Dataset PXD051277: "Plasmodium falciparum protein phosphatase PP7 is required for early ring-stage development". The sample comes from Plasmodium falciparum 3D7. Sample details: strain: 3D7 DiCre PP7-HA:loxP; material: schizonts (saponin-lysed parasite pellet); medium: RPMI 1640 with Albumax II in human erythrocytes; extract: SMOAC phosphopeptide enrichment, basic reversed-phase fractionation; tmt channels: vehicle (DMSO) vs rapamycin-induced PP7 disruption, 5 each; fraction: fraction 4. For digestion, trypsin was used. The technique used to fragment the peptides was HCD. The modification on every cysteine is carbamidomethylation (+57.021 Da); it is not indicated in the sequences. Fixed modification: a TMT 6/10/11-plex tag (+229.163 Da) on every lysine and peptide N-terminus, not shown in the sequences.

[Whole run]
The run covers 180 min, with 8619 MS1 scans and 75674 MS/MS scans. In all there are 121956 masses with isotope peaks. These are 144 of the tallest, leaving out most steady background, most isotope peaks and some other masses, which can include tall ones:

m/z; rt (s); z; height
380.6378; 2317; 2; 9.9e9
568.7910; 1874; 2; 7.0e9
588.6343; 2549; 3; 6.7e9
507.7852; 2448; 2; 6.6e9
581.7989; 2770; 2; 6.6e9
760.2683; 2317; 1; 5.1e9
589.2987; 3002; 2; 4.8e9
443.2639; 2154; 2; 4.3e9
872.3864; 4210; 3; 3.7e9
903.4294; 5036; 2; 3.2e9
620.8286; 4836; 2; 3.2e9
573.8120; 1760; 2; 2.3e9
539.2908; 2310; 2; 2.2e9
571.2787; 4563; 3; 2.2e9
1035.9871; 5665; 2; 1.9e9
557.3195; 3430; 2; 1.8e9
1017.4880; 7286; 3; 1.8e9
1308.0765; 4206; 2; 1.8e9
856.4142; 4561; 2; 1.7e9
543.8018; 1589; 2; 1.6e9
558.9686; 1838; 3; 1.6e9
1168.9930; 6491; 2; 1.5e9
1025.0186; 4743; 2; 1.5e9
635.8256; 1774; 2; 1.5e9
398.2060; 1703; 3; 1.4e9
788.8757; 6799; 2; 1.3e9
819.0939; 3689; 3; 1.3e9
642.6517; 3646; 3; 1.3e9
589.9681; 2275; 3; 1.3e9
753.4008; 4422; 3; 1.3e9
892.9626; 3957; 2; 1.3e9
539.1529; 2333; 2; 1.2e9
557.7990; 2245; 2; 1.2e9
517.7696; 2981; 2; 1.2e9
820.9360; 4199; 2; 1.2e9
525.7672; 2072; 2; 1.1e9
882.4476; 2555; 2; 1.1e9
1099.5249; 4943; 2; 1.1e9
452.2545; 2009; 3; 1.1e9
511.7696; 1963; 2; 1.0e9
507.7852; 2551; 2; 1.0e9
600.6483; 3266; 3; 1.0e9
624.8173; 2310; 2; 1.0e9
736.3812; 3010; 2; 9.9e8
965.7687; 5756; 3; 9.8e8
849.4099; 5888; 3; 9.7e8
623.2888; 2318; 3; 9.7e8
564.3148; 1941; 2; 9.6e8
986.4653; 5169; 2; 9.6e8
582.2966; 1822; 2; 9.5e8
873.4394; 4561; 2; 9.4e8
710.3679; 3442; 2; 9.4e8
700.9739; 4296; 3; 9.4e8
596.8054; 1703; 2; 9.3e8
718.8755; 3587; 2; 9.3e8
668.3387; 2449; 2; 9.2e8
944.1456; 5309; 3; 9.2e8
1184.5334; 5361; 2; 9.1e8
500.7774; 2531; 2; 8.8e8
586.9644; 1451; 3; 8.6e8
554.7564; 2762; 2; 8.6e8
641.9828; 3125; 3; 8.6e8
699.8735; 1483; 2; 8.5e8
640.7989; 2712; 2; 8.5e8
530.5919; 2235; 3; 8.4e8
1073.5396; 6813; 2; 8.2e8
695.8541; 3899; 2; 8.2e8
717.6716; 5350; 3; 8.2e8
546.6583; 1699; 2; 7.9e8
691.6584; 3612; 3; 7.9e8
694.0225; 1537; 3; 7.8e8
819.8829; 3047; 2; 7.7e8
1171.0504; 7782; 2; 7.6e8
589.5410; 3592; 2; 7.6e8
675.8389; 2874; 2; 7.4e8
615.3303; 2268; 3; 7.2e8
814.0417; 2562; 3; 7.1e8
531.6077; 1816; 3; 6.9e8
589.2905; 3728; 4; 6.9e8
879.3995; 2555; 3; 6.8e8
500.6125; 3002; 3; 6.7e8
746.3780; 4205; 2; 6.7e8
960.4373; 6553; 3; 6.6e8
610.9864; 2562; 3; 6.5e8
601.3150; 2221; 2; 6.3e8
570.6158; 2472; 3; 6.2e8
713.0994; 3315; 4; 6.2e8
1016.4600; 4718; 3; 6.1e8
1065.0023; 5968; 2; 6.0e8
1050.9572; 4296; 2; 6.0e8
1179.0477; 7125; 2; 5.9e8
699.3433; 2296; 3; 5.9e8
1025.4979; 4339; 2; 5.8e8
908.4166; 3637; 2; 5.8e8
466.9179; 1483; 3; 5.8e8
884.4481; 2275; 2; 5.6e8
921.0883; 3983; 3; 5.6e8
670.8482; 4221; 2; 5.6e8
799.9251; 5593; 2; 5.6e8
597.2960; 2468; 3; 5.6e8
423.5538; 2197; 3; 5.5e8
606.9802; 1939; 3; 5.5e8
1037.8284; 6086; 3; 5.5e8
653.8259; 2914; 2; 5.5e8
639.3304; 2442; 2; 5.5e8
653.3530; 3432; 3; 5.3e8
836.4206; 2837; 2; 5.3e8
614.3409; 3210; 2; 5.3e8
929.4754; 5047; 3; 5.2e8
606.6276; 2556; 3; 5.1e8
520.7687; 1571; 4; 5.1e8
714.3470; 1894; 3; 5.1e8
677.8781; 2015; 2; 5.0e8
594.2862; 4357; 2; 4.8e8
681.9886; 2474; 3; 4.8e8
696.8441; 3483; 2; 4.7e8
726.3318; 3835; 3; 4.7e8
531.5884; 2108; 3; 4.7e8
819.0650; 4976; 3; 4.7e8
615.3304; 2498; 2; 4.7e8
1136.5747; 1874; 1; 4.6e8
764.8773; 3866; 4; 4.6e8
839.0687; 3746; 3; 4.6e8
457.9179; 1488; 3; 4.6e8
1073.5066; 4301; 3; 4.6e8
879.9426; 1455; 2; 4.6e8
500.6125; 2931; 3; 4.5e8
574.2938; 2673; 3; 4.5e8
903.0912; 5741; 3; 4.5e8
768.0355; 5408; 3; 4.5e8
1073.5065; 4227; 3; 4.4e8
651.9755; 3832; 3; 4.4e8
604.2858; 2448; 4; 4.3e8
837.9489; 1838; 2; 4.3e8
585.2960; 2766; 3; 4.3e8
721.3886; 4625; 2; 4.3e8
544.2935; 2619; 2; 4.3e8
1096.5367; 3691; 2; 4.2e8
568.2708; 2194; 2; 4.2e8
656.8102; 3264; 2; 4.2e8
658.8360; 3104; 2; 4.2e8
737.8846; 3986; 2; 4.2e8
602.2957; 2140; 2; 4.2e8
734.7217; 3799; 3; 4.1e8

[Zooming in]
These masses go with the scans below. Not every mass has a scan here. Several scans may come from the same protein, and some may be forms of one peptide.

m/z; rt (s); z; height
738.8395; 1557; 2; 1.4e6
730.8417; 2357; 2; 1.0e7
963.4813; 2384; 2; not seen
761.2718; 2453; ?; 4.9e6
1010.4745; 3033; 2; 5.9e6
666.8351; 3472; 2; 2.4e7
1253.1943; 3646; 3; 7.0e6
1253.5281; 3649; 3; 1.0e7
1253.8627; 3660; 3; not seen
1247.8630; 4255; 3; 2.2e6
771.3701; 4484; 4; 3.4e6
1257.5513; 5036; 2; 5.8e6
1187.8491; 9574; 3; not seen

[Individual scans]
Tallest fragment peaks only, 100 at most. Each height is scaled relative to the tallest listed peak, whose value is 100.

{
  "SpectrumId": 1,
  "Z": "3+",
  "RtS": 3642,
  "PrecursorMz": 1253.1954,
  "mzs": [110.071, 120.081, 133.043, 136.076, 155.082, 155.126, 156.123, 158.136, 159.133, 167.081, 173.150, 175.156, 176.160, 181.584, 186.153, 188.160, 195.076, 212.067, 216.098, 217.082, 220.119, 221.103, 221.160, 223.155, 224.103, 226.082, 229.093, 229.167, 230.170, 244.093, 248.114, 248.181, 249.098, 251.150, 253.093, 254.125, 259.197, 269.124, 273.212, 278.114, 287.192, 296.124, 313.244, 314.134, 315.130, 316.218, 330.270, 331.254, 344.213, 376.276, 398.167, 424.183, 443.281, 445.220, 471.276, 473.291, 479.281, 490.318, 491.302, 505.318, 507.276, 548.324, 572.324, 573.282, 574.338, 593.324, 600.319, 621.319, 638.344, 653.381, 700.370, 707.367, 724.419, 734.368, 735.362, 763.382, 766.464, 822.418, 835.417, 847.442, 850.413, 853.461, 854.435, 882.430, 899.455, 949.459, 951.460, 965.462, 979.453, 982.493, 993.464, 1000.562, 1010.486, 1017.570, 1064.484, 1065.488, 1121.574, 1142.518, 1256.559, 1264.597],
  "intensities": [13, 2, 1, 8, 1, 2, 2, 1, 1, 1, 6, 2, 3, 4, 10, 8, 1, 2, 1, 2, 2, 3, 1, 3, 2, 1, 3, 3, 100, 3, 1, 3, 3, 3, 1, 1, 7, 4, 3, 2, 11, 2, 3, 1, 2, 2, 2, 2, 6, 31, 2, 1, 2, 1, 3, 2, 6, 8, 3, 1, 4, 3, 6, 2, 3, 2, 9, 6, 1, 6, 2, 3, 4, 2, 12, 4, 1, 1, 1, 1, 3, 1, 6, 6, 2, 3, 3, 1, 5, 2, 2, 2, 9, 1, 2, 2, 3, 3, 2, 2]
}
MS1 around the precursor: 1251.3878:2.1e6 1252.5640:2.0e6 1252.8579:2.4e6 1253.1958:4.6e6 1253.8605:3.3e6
Putative peptide: GGYNNFQCSNENNNEQHITVDNT[Phospho]CM[Oxidation]DK [very low, 35%]; GGYNNFQCSNENNNEQHIT[Phospho]VDNTCM[Oxidation]DK [very low, 30%]; GGYNNFQCS[Phospho]NENNNEQHITVDNTCM[Oxidation]DK [very low, 20%]
Interpreted peaks under the best match: 376.276 is y1 +K; 491.302 is y2 +D; 638.344 is y3 +M[Oxidation]; 287.192 is b1 +G; 344.213 is b2 +G; 507.276 is b3 +Y; 621.319 is b4 +N; 735.362 is b5 +N; 882.430 is b6 +F; 1010.486 is b7 +Q; 473.291 is y2-H2O; 574.338 is y3-CH4SO; 734.368 is y4-CH4SO; 993.464 is b7-NH3; 259.197 is a1; 316.218 is a2; 479.281 is a3; 593.324 is a4; 707.367 is a5; 854.435 is a6; 982.493 is a7; 110.071 is imm H; 120.081 is imm F; 133.043 is imm C(cam); 136.076 is imm Y; 230.170 is cleaved tag

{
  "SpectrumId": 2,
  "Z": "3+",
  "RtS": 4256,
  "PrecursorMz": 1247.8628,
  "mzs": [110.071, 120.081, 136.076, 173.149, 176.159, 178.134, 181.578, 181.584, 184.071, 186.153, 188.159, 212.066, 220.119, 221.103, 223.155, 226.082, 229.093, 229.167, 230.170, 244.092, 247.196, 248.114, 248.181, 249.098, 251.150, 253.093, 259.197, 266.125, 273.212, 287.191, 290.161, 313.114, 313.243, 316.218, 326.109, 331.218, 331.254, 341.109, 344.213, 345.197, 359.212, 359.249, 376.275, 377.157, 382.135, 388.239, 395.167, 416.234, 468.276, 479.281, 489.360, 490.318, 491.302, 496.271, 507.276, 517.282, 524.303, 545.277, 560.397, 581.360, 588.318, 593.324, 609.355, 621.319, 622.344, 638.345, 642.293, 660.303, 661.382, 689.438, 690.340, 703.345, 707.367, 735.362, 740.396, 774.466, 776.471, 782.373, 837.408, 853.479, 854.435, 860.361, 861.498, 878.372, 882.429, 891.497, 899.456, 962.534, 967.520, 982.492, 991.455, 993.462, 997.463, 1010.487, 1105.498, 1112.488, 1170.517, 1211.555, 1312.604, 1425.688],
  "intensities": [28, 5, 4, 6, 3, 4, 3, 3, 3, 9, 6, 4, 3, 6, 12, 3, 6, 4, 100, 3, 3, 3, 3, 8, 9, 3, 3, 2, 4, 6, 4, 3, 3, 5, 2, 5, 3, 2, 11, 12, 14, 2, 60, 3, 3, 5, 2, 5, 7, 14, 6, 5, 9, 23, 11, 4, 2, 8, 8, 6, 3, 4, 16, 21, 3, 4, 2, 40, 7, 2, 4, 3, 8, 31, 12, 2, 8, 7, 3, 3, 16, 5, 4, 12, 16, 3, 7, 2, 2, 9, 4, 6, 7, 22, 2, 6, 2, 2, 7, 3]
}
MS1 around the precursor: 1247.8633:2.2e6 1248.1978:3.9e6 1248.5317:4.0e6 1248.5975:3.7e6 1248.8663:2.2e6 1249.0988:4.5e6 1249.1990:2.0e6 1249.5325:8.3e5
Putative peptide: GGYNNFQCS[Phospho]NENNNEQHITVDNTCMDK [high, 99%]
Interpreted peaks: 376.275 is y1 +K; 491.302 is y2 +D; 622.344 is y3 +M; 782.373 is y4 +C; 997.463 is y6 +NT; 1112.488 is y7 +D; 1211.555 is y8 +V; 1312.604 is y9 +T; 1425.688 is y10 +I; 287.191 is b1 +G; 344.213 is b2 +G; 507.276 is b3 +Y; 621.319 is b4 +N; 735.362 is b5 +N; 882.429 is b6 +F; 1010.487 is b7 +Q; 1170.517 is b8 +C; 359.249 is y1-NH3; 993.462 is b7-NH3; 259.197 is a1; 316.218 is a2; 479.281 is a3; 593.324 is a4; 707.367 is a5; 854.435 is a6; 982.492 is a7; 377.157 is int. EQH-H2O; 395.167 is int. EQH; 110.071 is imm H; 120.081 is imm F; 136.076 is imm Y; 230.170 is cleaved tag

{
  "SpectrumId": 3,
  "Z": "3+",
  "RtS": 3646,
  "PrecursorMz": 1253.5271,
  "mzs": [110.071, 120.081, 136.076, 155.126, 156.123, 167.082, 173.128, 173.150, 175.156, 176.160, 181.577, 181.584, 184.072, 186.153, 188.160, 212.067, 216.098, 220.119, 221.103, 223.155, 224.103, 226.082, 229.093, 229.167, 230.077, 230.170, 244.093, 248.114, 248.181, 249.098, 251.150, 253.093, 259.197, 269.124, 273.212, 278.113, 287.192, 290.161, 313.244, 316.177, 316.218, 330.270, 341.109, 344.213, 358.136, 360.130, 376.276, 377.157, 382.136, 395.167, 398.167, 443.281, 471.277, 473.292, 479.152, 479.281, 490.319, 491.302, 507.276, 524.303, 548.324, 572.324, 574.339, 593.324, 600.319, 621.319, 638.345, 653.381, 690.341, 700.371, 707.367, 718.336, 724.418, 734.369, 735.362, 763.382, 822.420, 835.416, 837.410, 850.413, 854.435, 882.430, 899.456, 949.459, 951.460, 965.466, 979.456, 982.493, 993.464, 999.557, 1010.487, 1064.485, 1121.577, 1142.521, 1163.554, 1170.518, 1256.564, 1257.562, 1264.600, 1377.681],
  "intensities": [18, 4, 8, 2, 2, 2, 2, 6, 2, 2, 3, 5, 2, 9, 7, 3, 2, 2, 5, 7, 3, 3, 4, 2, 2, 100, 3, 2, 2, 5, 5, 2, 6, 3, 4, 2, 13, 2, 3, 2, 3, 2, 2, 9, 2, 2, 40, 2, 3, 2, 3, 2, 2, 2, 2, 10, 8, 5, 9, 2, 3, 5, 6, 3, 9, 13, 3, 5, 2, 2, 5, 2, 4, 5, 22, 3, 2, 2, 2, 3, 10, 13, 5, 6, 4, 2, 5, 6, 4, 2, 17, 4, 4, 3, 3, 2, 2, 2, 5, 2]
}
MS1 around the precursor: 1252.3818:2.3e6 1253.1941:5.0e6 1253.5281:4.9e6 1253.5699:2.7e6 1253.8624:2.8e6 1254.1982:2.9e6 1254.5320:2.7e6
Putative peptide: GGYNNFQCSNENNNEQHITVDNT[Phospho]CM[Oxidation]DK isolated at M+1 [low, 40%]; GGYNNFQCSNENNNEQHIT[Phospho]VDNTCM[Oxidation]DK isolated at M+1 [very low, 30%]
Interpreted peaks under the best match: 376.276 is y1 +K; 491.302 is y2 +D; 638.345 is y3 +M[Oxidation]; 287.192 is b1 +G; 344.213 is b2 +G; 507.276 is b3 +Y; 621.319 is b4 +N; 735.362 is b5 +N; 882.430 is b6 +F; 1010.487 is b7 +Q; 1170.518 is b8 +C; 1257.562 is b9 +S; 473.292 is y2-H2O; 574.339 is y3-CH4SO; 734.369 is y4-CH4SO; 718.336 is b5-NH3; 993.464 is b7-NH3; 259.197 is a1; 316.218 is a2; 479.281 is a3; 593.324 is a4; 707.367 is a5; 854.435 is a6; 982.493 is a7; 1142.521 is a8; 358.136 is int. NEN; 377.157 is int. EQH-H2O; 395.167 is int. EQH; 110.071 is imm H; 120.081 is imm F; 136.076 is imm Y; 230.170 is cleaved tag

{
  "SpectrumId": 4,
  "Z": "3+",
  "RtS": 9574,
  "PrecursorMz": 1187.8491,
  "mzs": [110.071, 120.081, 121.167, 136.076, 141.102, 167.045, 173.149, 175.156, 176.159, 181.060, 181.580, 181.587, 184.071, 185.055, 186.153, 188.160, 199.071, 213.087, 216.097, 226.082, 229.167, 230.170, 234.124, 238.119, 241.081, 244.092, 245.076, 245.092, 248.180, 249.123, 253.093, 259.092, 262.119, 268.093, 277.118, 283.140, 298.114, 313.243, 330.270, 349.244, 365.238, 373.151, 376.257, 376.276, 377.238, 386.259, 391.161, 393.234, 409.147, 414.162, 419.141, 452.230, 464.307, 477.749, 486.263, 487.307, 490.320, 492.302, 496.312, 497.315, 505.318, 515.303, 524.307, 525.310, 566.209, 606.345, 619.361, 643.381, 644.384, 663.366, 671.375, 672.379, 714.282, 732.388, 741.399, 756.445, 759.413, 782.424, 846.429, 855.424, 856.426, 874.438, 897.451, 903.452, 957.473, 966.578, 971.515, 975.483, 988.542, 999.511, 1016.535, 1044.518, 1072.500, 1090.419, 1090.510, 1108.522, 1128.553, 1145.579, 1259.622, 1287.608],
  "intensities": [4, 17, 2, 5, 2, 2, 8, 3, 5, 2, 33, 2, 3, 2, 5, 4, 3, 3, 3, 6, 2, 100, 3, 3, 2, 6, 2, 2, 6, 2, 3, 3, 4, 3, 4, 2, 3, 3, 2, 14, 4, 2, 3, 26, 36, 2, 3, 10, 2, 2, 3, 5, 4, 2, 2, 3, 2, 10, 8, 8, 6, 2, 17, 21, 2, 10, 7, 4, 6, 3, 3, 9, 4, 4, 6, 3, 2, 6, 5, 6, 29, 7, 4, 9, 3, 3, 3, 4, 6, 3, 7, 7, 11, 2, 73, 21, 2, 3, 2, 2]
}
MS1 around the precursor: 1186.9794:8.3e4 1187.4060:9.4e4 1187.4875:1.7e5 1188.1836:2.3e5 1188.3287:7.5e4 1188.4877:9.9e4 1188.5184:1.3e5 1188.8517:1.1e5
Putative peptide: YVNGS[Phospho]NGLENS[Phospho]NVFENFNEFDYNEK [high, 99%]
Interpreted peaks: 376.276 is y1 +K; 505.318 is y2 +E; 619.361 is y3 +N; 782.424 is y4 +Y; 897.451 is y5 +D; 1044.518 is y6 +F; 1287.608 is y8 +NE; 393.234 is b1 +Y; 492.302 is b2 +V; 606.345 is b3 +N; 663.366 is b4 +G; 487.307 is y2-H2O; 732.388 is b5-H3PO4; 846.429 is b6-H3PO4; 903.452 is b7-H3PO4; 1016.535 is b8-H3PO4; 1145.579 is b9-H3PO4; 1259.622 is b10-H3PO4; 365.238 is a1; 464.307 is a2; 373.151 is int. FEN-H2O; 391.161 is int. FEN; 120.081 is imm F; 136.076 is imm Y; 230.170 is cleaved tag

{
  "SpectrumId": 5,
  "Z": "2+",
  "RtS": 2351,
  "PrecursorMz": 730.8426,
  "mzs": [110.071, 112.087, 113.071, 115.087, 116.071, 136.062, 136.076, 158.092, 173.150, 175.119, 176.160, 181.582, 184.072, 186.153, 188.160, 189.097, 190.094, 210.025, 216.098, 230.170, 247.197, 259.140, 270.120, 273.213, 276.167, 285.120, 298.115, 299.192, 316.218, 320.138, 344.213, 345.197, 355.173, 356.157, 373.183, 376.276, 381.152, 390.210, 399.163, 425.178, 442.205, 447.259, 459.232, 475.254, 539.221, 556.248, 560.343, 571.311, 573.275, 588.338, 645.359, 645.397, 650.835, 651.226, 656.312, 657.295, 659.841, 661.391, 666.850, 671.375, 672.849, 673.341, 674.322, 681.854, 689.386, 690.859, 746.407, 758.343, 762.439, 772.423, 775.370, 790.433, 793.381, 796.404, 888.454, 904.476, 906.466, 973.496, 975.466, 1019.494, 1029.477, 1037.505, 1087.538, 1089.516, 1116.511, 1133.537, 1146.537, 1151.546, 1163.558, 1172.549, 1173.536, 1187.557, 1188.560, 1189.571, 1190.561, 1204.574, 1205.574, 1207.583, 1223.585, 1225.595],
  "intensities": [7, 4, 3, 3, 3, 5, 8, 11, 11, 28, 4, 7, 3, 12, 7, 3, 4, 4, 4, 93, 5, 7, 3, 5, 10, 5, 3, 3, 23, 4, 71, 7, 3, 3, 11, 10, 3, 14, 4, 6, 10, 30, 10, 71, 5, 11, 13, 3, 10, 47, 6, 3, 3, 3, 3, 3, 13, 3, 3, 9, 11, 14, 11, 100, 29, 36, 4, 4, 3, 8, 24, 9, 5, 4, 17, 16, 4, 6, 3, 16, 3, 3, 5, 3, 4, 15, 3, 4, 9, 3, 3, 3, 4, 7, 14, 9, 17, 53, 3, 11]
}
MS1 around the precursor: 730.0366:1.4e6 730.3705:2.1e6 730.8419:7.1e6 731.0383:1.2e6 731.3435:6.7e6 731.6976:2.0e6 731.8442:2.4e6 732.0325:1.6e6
Putative peptide: NMITTNS[Phospho]NTR [high, 99%]
Interpreted peaks: 175.119 is y1 +R; 276.167 is y2 +T; 390.210 is y3 +N; 344.213 is b1 +N; 475.254 is b2 +M; 588.338 is b3 +I; 689.386 is b4 +T; 790.433 is b5 +T; 904.476 is b6 +N; 158.092 is y1-NH3; 259.140 is y2-NH3; 373.183 is y3-NH3; 459.232 is y4-H3PO4; 573.275 is y5-H3PO4; 674.322 is y6-H3PO4; 775.370 is y7-H3PO4; 888.454 is y8-H3PO4; 1019.494 is y9-H3PO4; 571.311 is b3-NH3; 671.375 is b4-H2O; 772.423 is b5-H2O; 973.496 is b7-H3PO4; 1087.538 is b8-H3PO4; 316.218 is a1; 447.259 is a2; 560.343 is a3; 661.391 is a4; 762.439 is a5; 681.854 is precursor-H3PO4²⁺; 216.098 is int. TN; 112.087 is imm R-NH3; 230.170 is cleaved tag

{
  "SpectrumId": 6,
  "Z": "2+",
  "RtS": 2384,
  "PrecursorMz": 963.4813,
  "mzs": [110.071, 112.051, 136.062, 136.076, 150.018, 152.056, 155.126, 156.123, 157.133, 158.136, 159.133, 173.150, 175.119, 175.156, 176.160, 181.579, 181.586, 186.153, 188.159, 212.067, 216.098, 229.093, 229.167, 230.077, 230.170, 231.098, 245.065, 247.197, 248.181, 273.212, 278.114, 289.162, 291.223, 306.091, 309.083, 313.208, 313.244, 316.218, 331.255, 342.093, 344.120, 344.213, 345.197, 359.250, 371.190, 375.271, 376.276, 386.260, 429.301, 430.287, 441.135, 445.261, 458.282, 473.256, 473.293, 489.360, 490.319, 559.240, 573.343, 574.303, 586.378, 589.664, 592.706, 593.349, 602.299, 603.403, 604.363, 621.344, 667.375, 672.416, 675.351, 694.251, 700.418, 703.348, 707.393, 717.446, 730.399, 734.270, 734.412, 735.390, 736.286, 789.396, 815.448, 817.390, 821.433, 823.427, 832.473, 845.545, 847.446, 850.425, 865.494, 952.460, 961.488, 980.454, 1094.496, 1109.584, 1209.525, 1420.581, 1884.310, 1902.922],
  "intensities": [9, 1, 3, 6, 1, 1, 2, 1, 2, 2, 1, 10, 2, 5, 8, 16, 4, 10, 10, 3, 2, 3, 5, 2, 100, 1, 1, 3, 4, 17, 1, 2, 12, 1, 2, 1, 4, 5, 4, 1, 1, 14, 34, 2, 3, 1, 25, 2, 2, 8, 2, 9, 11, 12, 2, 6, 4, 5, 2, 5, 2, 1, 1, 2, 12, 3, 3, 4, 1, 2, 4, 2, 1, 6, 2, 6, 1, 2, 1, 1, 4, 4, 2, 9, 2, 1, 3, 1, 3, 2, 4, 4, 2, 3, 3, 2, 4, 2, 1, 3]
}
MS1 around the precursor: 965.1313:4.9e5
Putative peptide: NEETNYNDNNIK [high, 99%]
Interpreted peaks: 376.276 is y1 +K; 489.360 is y2 +I; 603.403 is y3 +N; 717.446 is y4 +N; 832.473 is y5 +D; 1109.584 is y7 +YN; 344.213 is b1 +N; 473.256 is b2 +E; 602.299 is b3 +E; 703.348 is b4 +T; 817.390 is b5 +N; 980.454 is b6 +Y; 1094.496 is b7 +N; 1209.525 is b8 +D; 359.250 is y1-NH3; 586.378 is y3-NH3; 700.418 is y4-NH3; 815.448 is y5-NH3; 1420.581 is b10-NH3; 316.218 is a1; 445.261 is a2; 574.303 is a3; 675.351 is a4; 789.396 is a5; 952.460 is a6; 344.120 is int. NDN; 136.076 is imm Y; 230.170 is cleaved tag

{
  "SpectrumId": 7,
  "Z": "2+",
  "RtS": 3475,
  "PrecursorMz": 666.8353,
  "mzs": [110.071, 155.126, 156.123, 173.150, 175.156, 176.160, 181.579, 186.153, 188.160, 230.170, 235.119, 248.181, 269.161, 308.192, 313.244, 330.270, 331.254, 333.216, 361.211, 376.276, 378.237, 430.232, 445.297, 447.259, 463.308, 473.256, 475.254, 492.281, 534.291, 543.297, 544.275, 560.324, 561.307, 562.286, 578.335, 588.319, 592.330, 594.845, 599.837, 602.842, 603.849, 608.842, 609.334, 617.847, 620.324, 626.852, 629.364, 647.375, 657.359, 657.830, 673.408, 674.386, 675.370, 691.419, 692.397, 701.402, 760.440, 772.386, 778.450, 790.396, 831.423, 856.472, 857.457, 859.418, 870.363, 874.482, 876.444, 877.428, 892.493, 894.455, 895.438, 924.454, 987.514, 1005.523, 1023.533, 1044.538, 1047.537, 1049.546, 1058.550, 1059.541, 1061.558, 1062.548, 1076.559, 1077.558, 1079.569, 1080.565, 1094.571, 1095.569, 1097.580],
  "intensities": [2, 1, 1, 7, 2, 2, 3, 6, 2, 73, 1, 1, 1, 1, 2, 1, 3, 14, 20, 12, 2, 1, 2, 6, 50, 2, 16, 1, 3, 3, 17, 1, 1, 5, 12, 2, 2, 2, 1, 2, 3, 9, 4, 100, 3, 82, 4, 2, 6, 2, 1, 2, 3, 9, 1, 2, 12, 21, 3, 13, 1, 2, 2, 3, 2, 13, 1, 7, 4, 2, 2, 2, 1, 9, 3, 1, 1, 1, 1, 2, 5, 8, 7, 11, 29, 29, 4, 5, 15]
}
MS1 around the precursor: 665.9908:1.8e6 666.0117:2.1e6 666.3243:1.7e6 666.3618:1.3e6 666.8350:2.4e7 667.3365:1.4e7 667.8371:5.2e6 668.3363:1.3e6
Putative peptide: MNS[Phospho]LDSK [high, 99%]
Interpreted peaks: 376.276 is y1 +K; 463.308 is y2 +S; 578.335 is y3 +D; 691.419 is y4 +L; 361.211 is b1 +M; 475.254 is b2 +N; 870.363 is b5 +S[Phospho]LD; 445.297 is y2-H2O; 560.324 is y3-H2O; 561.307 is y3-NH3; 673.408 is y4-H2O; 674.386 is y4-NH3; 760.440 is y5-H3PO4; 874.482 is y6-H3PO4; 544.275 is b3-H3PO4; 657.359 is b4-H3PO4; 772.386 is b5-H3PO4; 859.418 is b6-H3PO4; 333.216 is a1; 447.259 is a2; 617.847 is precursor-H3PO4²⁺; 657.830 is precursor-H2O²⁺; 230.170 is cleaved tag

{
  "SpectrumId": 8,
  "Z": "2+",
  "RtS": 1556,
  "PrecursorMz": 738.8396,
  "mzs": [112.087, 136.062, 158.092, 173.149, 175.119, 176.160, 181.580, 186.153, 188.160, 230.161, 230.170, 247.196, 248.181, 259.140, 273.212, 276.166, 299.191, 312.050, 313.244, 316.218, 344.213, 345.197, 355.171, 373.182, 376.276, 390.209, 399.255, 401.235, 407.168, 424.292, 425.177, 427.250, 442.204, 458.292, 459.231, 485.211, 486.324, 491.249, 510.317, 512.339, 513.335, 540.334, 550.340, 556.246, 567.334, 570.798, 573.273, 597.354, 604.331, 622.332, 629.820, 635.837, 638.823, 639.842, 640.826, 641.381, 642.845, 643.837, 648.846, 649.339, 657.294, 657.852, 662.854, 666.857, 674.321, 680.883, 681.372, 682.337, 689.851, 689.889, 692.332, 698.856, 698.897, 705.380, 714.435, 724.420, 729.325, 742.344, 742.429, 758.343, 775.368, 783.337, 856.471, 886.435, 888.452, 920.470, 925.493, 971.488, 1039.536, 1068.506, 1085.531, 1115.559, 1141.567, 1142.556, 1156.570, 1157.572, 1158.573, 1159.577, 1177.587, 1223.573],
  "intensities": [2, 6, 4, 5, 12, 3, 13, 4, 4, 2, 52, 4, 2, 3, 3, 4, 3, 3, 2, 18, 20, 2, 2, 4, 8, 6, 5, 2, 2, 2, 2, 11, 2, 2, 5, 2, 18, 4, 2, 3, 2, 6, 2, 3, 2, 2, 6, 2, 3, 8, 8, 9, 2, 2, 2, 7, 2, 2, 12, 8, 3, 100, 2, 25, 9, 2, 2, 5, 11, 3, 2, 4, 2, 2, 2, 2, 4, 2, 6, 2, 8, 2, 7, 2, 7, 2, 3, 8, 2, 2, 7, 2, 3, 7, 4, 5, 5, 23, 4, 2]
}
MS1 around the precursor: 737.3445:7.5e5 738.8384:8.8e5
Relative to scan 5, this peptide measures about 15.99 Da heavier. Recurring here: that scan's b1, y1, y2 and y3. Moved by the same mass: that scan's b2 to 491.249, b3 to 604.331, b4 to 705.380, b6 to 920.470.
Putative peptide: NM[Oxidation]ITTNS[Phospho]NTR [high, 99%]
Interpreted peaks: 175.119 is y1 +R; 276.166 is y2 +T; 390.209 is y3 +N; 344.213 is b1 +N; 491.249 is b2 +M[Oxidation]; 604.331 is b3 +I; 705.380 is b4 +T; 920.470 is b6 +TN; 158.092 is y1-NH3; 259.140 is y2-NH3; 373.182 is y3-NH3; 459.231 is y4-H3PO4; 573.273 is y5-H3PO4; 674.321 is y6-H3PO4; 775.368 is y7-H3PO4; 888.452 is y8-H3PO4; 485.211 is y8-NH3²⁺; 427.250 is b2-CH4SO; 540.334 is b3-CH4SO; 641.381 is b4-CH4SO; 742.429 is b5-CH4SO; 856.471 is b6-CH4SO; 316.218 is a1; 689.851 is precursor-H3PO4²⁺; 112.087 is imm R-NH3; 230.170 is cleaved tag

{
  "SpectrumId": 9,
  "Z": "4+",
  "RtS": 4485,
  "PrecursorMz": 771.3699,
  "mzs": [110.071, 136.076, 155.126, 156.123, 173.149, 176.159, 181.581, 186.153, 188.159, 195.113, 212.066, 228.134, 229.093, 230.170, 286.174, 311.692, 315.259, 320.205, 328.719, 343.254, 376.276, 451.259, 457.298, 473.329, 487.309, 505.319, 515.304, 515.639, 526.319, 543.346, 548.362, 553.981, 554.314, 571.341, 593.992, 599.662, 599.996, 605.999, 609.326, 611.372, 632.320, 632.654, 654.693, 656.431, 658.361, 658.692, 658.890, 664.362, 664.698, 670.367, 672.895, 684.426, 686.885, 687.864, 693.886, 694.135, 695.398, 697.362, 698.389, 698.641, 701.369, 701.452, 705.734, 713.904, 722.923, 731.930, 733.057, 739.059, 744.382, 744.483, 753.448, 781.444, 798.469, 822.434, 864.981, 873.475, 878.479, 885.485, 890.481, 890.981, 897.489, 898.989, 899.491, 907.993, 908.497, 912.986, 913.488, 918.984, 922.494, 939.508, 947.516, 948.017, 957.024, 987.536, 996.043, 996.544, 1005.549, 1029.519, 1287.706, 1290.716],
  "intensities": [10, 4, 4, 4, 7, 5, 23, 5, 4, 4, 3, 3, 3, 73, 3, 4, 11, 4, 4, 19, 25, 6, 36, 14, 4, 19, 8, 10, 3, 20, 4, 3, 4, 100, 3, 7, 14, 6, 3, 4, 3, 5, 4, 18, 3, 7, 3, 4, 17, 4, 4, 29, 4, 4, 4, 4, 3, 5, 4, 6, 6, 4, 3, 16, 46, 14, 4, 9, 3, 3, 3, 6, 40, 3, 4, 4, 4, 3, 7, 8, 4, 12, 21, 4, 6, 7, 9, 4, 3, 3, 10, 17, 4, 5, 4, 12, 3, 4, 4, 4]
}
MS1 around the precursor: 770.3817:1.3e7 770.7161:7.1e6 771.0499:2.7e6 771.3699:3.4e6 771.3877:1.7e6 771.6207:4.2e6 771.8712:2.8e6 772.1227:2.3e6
Putative peptide: INNINPPS[Phospho]S[Phospho]DINS[Phospho]RKNDEK [medium, 75%]
Interpreted peaks: 376.276 is y1 +K; 505.319 is y2 +E; 343.254 is b1 +I; 457.298 is b2 +N; 571.341 is b3 +N; 684.426 is b4 +I; 798.469 is b5 +N; 487.309 is y2-H2O; 658.890 is y7-H3PO4²⁺; 554.314 is b3-NH3; 781.444 is b5-NH3; 315.259 is a1; 543.346 is a3; 656.431 is a4; 230.170 is cleaved tag

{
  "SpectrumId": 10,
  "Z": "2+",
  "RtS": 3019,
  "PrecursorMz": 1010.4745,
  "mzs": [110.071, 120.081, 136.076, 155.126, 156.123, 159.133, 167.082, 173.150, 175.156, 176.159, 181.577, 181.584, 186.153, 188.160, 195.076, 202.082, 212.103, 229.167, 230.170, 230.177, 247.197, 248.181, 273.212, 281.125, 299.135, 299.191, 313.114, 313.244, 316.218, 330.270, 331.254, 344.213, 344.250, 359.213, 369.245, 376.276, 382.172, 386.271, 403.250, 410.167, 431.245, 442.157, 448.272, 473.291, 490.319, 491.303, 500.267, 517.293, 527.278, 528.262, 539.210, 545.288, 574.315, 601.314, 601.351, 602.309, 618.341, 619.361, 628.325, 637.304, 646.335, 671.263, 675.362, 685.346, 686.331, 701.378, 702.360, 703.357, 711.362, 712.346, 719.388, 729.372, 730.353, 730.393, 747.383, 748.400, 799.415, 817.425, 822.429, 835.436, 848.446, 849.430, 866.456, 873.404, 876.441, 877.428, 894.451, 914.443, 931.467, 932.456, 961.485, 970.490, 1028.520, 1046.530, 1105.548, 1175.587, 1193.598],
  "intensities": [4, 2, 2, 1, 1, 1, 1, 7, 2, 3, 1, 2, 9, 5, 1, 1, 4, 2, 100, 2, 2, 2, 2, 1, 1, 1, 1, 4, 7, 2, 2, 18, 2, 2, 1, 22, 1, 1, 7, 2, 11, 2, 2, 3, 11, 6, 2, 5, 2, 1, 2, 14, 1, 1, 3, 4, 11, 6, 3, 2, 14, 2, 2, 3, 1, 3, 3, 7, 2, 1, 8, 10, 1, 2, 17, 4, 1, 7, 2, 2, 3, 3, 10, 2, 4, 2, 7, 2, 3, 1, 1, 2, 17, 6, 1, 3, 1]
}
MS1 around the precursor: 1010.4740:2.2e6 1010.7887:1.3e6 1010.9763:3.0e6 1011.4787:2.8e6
Putative peptide: NSNTTFPNS[Phospho]EENK [high, 99%]
Interpreted peaks: 376.276 is y1 +K; 490.319 is y2 +N; 619.361 is y3 +E; 748.400 is y4 +E; 344.213 is b1 +N; 431.245 is b2 +S; 545.288 is b3 +N; 646.335 is b4 +T; 747.383 is b5 +T; 894.451 is b6 +F; 1105.548 is b8 +PN; 473.291 is y2-NH3; 601.351 is y3-H2O; 730.393 is y4-H2O; 817.425 is y5-H3PO4; 931.467 is y6-H3PO4; 1028.520 is y7-H3PO4; 1175.587 is y8-H3PO4; 527.278 is b3-H2O; 528.262 is b3-NH3; 628.325 is b4-H2O; 729.372 is b5-H2O; 730.353 is b5-NH3; 876.441 is b6-H2O; 877.428 is b6-NH3; 316.218 is a1; 403.250 is a2; 517.293 is a3; 618.341 is a4; 719.388 is a5; 866.456 is a6; 961.485 is precursor-H3PO4²⁺; 202.082 is int. SN; 212.103 is int. PN; 120.081 is imm F; 230.170 is cleaved tag

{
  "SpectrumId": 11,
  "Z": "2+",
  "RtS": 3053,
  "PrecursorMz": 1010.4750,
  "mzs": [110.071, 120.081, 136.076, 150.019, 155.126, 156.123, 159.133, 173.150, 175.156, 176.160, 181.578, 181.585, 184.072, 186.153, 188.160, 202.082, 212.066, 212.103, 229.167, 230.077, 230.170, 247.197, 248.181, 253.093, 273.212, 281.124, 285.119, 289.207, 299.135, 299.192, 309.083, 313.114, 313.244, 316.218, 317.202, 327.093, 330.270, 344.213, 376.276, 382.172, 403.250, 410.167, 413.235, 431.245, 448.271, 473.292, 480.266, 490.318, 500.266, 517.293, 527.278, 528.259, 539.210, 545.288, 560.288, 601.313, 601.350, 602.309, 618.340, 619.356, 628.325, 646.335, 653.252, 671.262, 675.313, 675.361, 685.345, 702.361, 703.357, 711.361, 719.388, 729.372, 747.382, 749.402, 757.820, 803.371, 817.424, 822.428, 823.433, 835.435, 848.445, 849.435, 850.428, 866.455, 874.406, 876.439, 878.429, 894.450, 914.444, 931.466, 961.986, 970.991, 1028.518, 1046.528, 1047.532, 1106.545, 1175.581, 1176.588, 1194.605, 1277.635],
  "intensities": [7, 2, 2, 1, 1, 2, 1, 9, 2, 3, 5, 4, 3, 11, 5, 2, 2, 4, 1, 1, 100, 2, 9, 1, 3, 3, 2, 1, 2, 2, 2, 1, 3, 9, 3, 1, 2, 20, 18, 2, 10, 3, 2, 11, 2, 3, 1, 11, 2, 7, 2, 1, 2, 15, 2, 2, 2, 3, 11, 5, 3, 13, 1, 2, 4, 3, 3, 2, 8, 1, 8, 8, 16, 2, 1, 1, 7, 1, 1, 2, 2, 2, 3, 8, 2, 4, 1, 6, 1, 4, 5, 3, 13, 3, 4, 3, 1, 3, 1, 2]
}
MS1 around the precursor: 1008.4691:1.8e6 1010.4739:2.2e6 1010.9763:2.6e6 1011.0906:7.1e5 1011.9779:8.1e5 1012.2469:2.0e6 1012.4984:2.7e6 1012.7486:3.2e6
The same precursor as scan 10. Shared peaks include that scan's b2, b3, b4, b5, b6, y1, y2 and y3.
Putative peptide: NSNTTFPNS[Phospho]EENK [high, 99%]
Interpreted peaks: 376.276 is y1 +K; 490.318 is y2 +N; 619.356 is y3 +E; 344.213 is b1 +N; 431.245 is b2 +S; 545.288 is b3 +N; 646.335 is b4 +T; 747.382 is b5 +T; 894.450 is b6 +F; 473.292 is y2-NH3; 601.350 is y3-H2O; 817.424 is y5-H3PO4; 931.466 is y6-H3PO4; 1028.518 is y7-H3PO4; 1175.581 is y8-H3PO4; 413.235 is b2-H2O; 527.278 is b3-H2O; 528.259 is b3-NH3; 628.325 is b4-H2O; 729.372 is b5-H2O; 876.439 is b6-H2O; 316.218 is a1; 403.250 is a2; 517.293 is a3; 618.340 is a4; 719.388 is a5; 866.455 is a6; 120.081 is imm F; 230.170 is cleaved tag

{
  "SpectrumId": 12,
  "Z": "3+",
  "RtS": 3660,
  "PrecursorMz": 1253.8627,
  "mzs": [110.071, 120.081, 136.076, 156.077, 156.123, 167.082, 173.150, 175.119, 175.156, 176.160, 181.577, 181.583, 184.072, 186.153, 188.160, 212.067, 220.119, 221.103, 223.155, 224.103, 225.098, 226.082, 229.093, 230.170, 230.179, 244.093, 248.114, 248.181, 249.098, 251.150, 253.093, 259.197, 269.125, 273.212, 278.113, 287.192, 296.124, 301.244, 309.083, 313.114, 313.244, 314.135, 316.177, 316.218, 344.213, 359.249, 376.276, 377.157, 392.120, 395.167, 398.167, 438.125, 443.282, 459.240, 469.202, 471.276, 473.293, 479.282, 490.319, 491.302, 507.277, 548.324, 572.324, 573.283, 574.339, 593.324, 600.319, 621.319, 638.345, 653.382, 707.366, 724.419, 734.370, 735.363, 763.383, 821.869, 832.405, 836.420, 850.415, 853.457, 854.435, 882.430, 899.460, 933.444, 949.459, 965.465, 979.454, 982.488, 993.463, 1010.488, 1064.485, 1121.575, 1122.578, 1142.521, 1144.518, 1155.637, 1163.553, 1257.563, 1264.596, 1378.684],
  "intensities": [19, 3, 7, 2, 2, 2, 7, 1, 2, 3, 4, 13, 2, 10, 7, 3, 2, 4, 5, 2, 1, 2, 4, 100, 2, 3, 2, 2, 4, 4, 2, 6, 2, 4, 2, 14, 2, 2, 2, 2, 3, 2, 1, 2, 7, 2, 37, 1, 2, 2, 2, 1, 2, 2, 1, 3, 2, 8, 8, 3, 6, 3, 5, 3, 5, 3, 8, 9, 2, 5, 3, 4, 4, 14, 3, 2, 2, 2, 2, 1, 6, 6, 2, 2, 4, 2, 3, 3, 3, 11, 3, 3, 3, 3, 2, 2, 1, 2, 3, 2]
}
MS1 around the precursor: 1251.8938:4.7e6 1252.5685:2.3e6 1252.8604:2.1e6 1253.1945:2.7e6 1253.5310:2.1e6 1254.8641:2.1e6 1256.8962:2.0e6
Putative peptide: GGYNNFQCSNENNNEQHITVDNT[Phospho]CM[Oxidation]DK isolated at M+2 [low, 45%]; GGYNNFQCSNENNNEQHIT[Phospho]VDNTCM[Oxidation]DK isolated at M+2 [very low, 35%]; GGYNNFQCS[Phospho]NENNNEQHITVDNTCM[Oxidation]DK isolated at M+2 [very low, 5%]
Interpreted peaks under the best match: 376.276 is y1 +K; 491.302 is y2 +D; 638.345 is y3 +M[Oxidation]; 287.192 is b1 +G; 344.213 is b2 +G; 507.277 is b3 +Y; 621.319 is b4 +N; 735.363 is b5 +N; 882.430 is b6 +F; 1010.488 is b7 +Q; 1257.563 is b9 +CS; 359.249 is y1-NH3; 473.293 is y2-H2O; 574.339 is y3-CH4SO; 734.370 is y4-CH4SO; 993.463 is b7-NH3; 259.197 is a1; 316.218 is a2; 479.282 is a3; 593.324 is a4; 707.366 is a5; 854.435 is a6; 982.488 is a7; 377.157 is int. EQH-H2O; 395.167 is int. EQH; 110.071 is imm H; 120.081 is imm F; 136.076 is imm Y; 230.170 is cleaved tag

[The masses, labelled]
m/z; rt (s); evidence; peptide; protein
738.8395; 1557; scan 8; NM[Oxidation]ITTNS[Phospho]NTR; K Homology domain-containing protein (A0A5K1K8U0)
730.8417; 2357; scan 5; NMITTNS[Phospho]NTR; K Homology domain-containing protein (A0A5K1K8U0)
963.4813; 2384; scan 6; NEETNYNDNNIK; K Homology domain-containing protein (A0A5K1K8U0)
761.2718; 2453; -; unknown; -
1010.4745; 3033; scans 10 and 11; NSNTTFPNS[Phospho]EENK; K Homology domain-containing protein (A0A5K1K8U0)
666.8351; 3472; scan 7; MNS[Phospho]LDSK; K Homology domain-containing protein (A0A5K1K8U0)
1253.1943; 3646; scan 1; GGYNNFQCSNENNNEQHITVDNT[Phospho]CM[Oxidation]DK (site uncertain); K Homology domain-containing protein (A0A5K1K8U0)
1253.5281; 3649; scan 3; GGYNNFQCSNENNNEQHITVDNT[Phospho]CM[Oxidation]DK isolated at M+1 (only a guess); K Homology domain-containing protein (A0A5K1K8U0), if the peptide is right
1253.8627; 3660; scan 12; GGYNNFQCSNENNNEQHITVDNT[Phospho]CM[Oxidation]DK isolated at M+2 (site uncertain); K Homology domain-containing protein (A0A5K1K8U0)
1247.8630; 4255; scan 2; GGYNNFQCS[Phospho]NENNNEQHITVDNTCMDK; K Homology domain-containing protein (A0A5K1K8U0)
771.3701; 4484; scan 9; INNINPPS[Phospho]S[Phospho]DINS[Phospho]RKNDEK (uncertain); K Homology domain-containing protein (A0A5K1K8U0), if the peptide is right
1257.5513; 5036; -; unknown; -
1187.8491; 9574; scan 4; YVNGS[Phospho]NGLENS[Phospho]NVFENFNEFDYNEK; K Homology domain-containing protein (A0A5K1K8U0)

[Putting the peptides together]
- Scans 1, 2, 4, 5, 6, 7, 8, 10, 11 and 12: 6 peptides of K Homology domain-containing protein (PF3D7_1359600, A0A5K1K8U0). These scans cover residues 28-34, 207-219, 537-548, 887-913, 933-942 and 1205-1229 of its 2025 residues. Scans 3 and 9 may belong here too.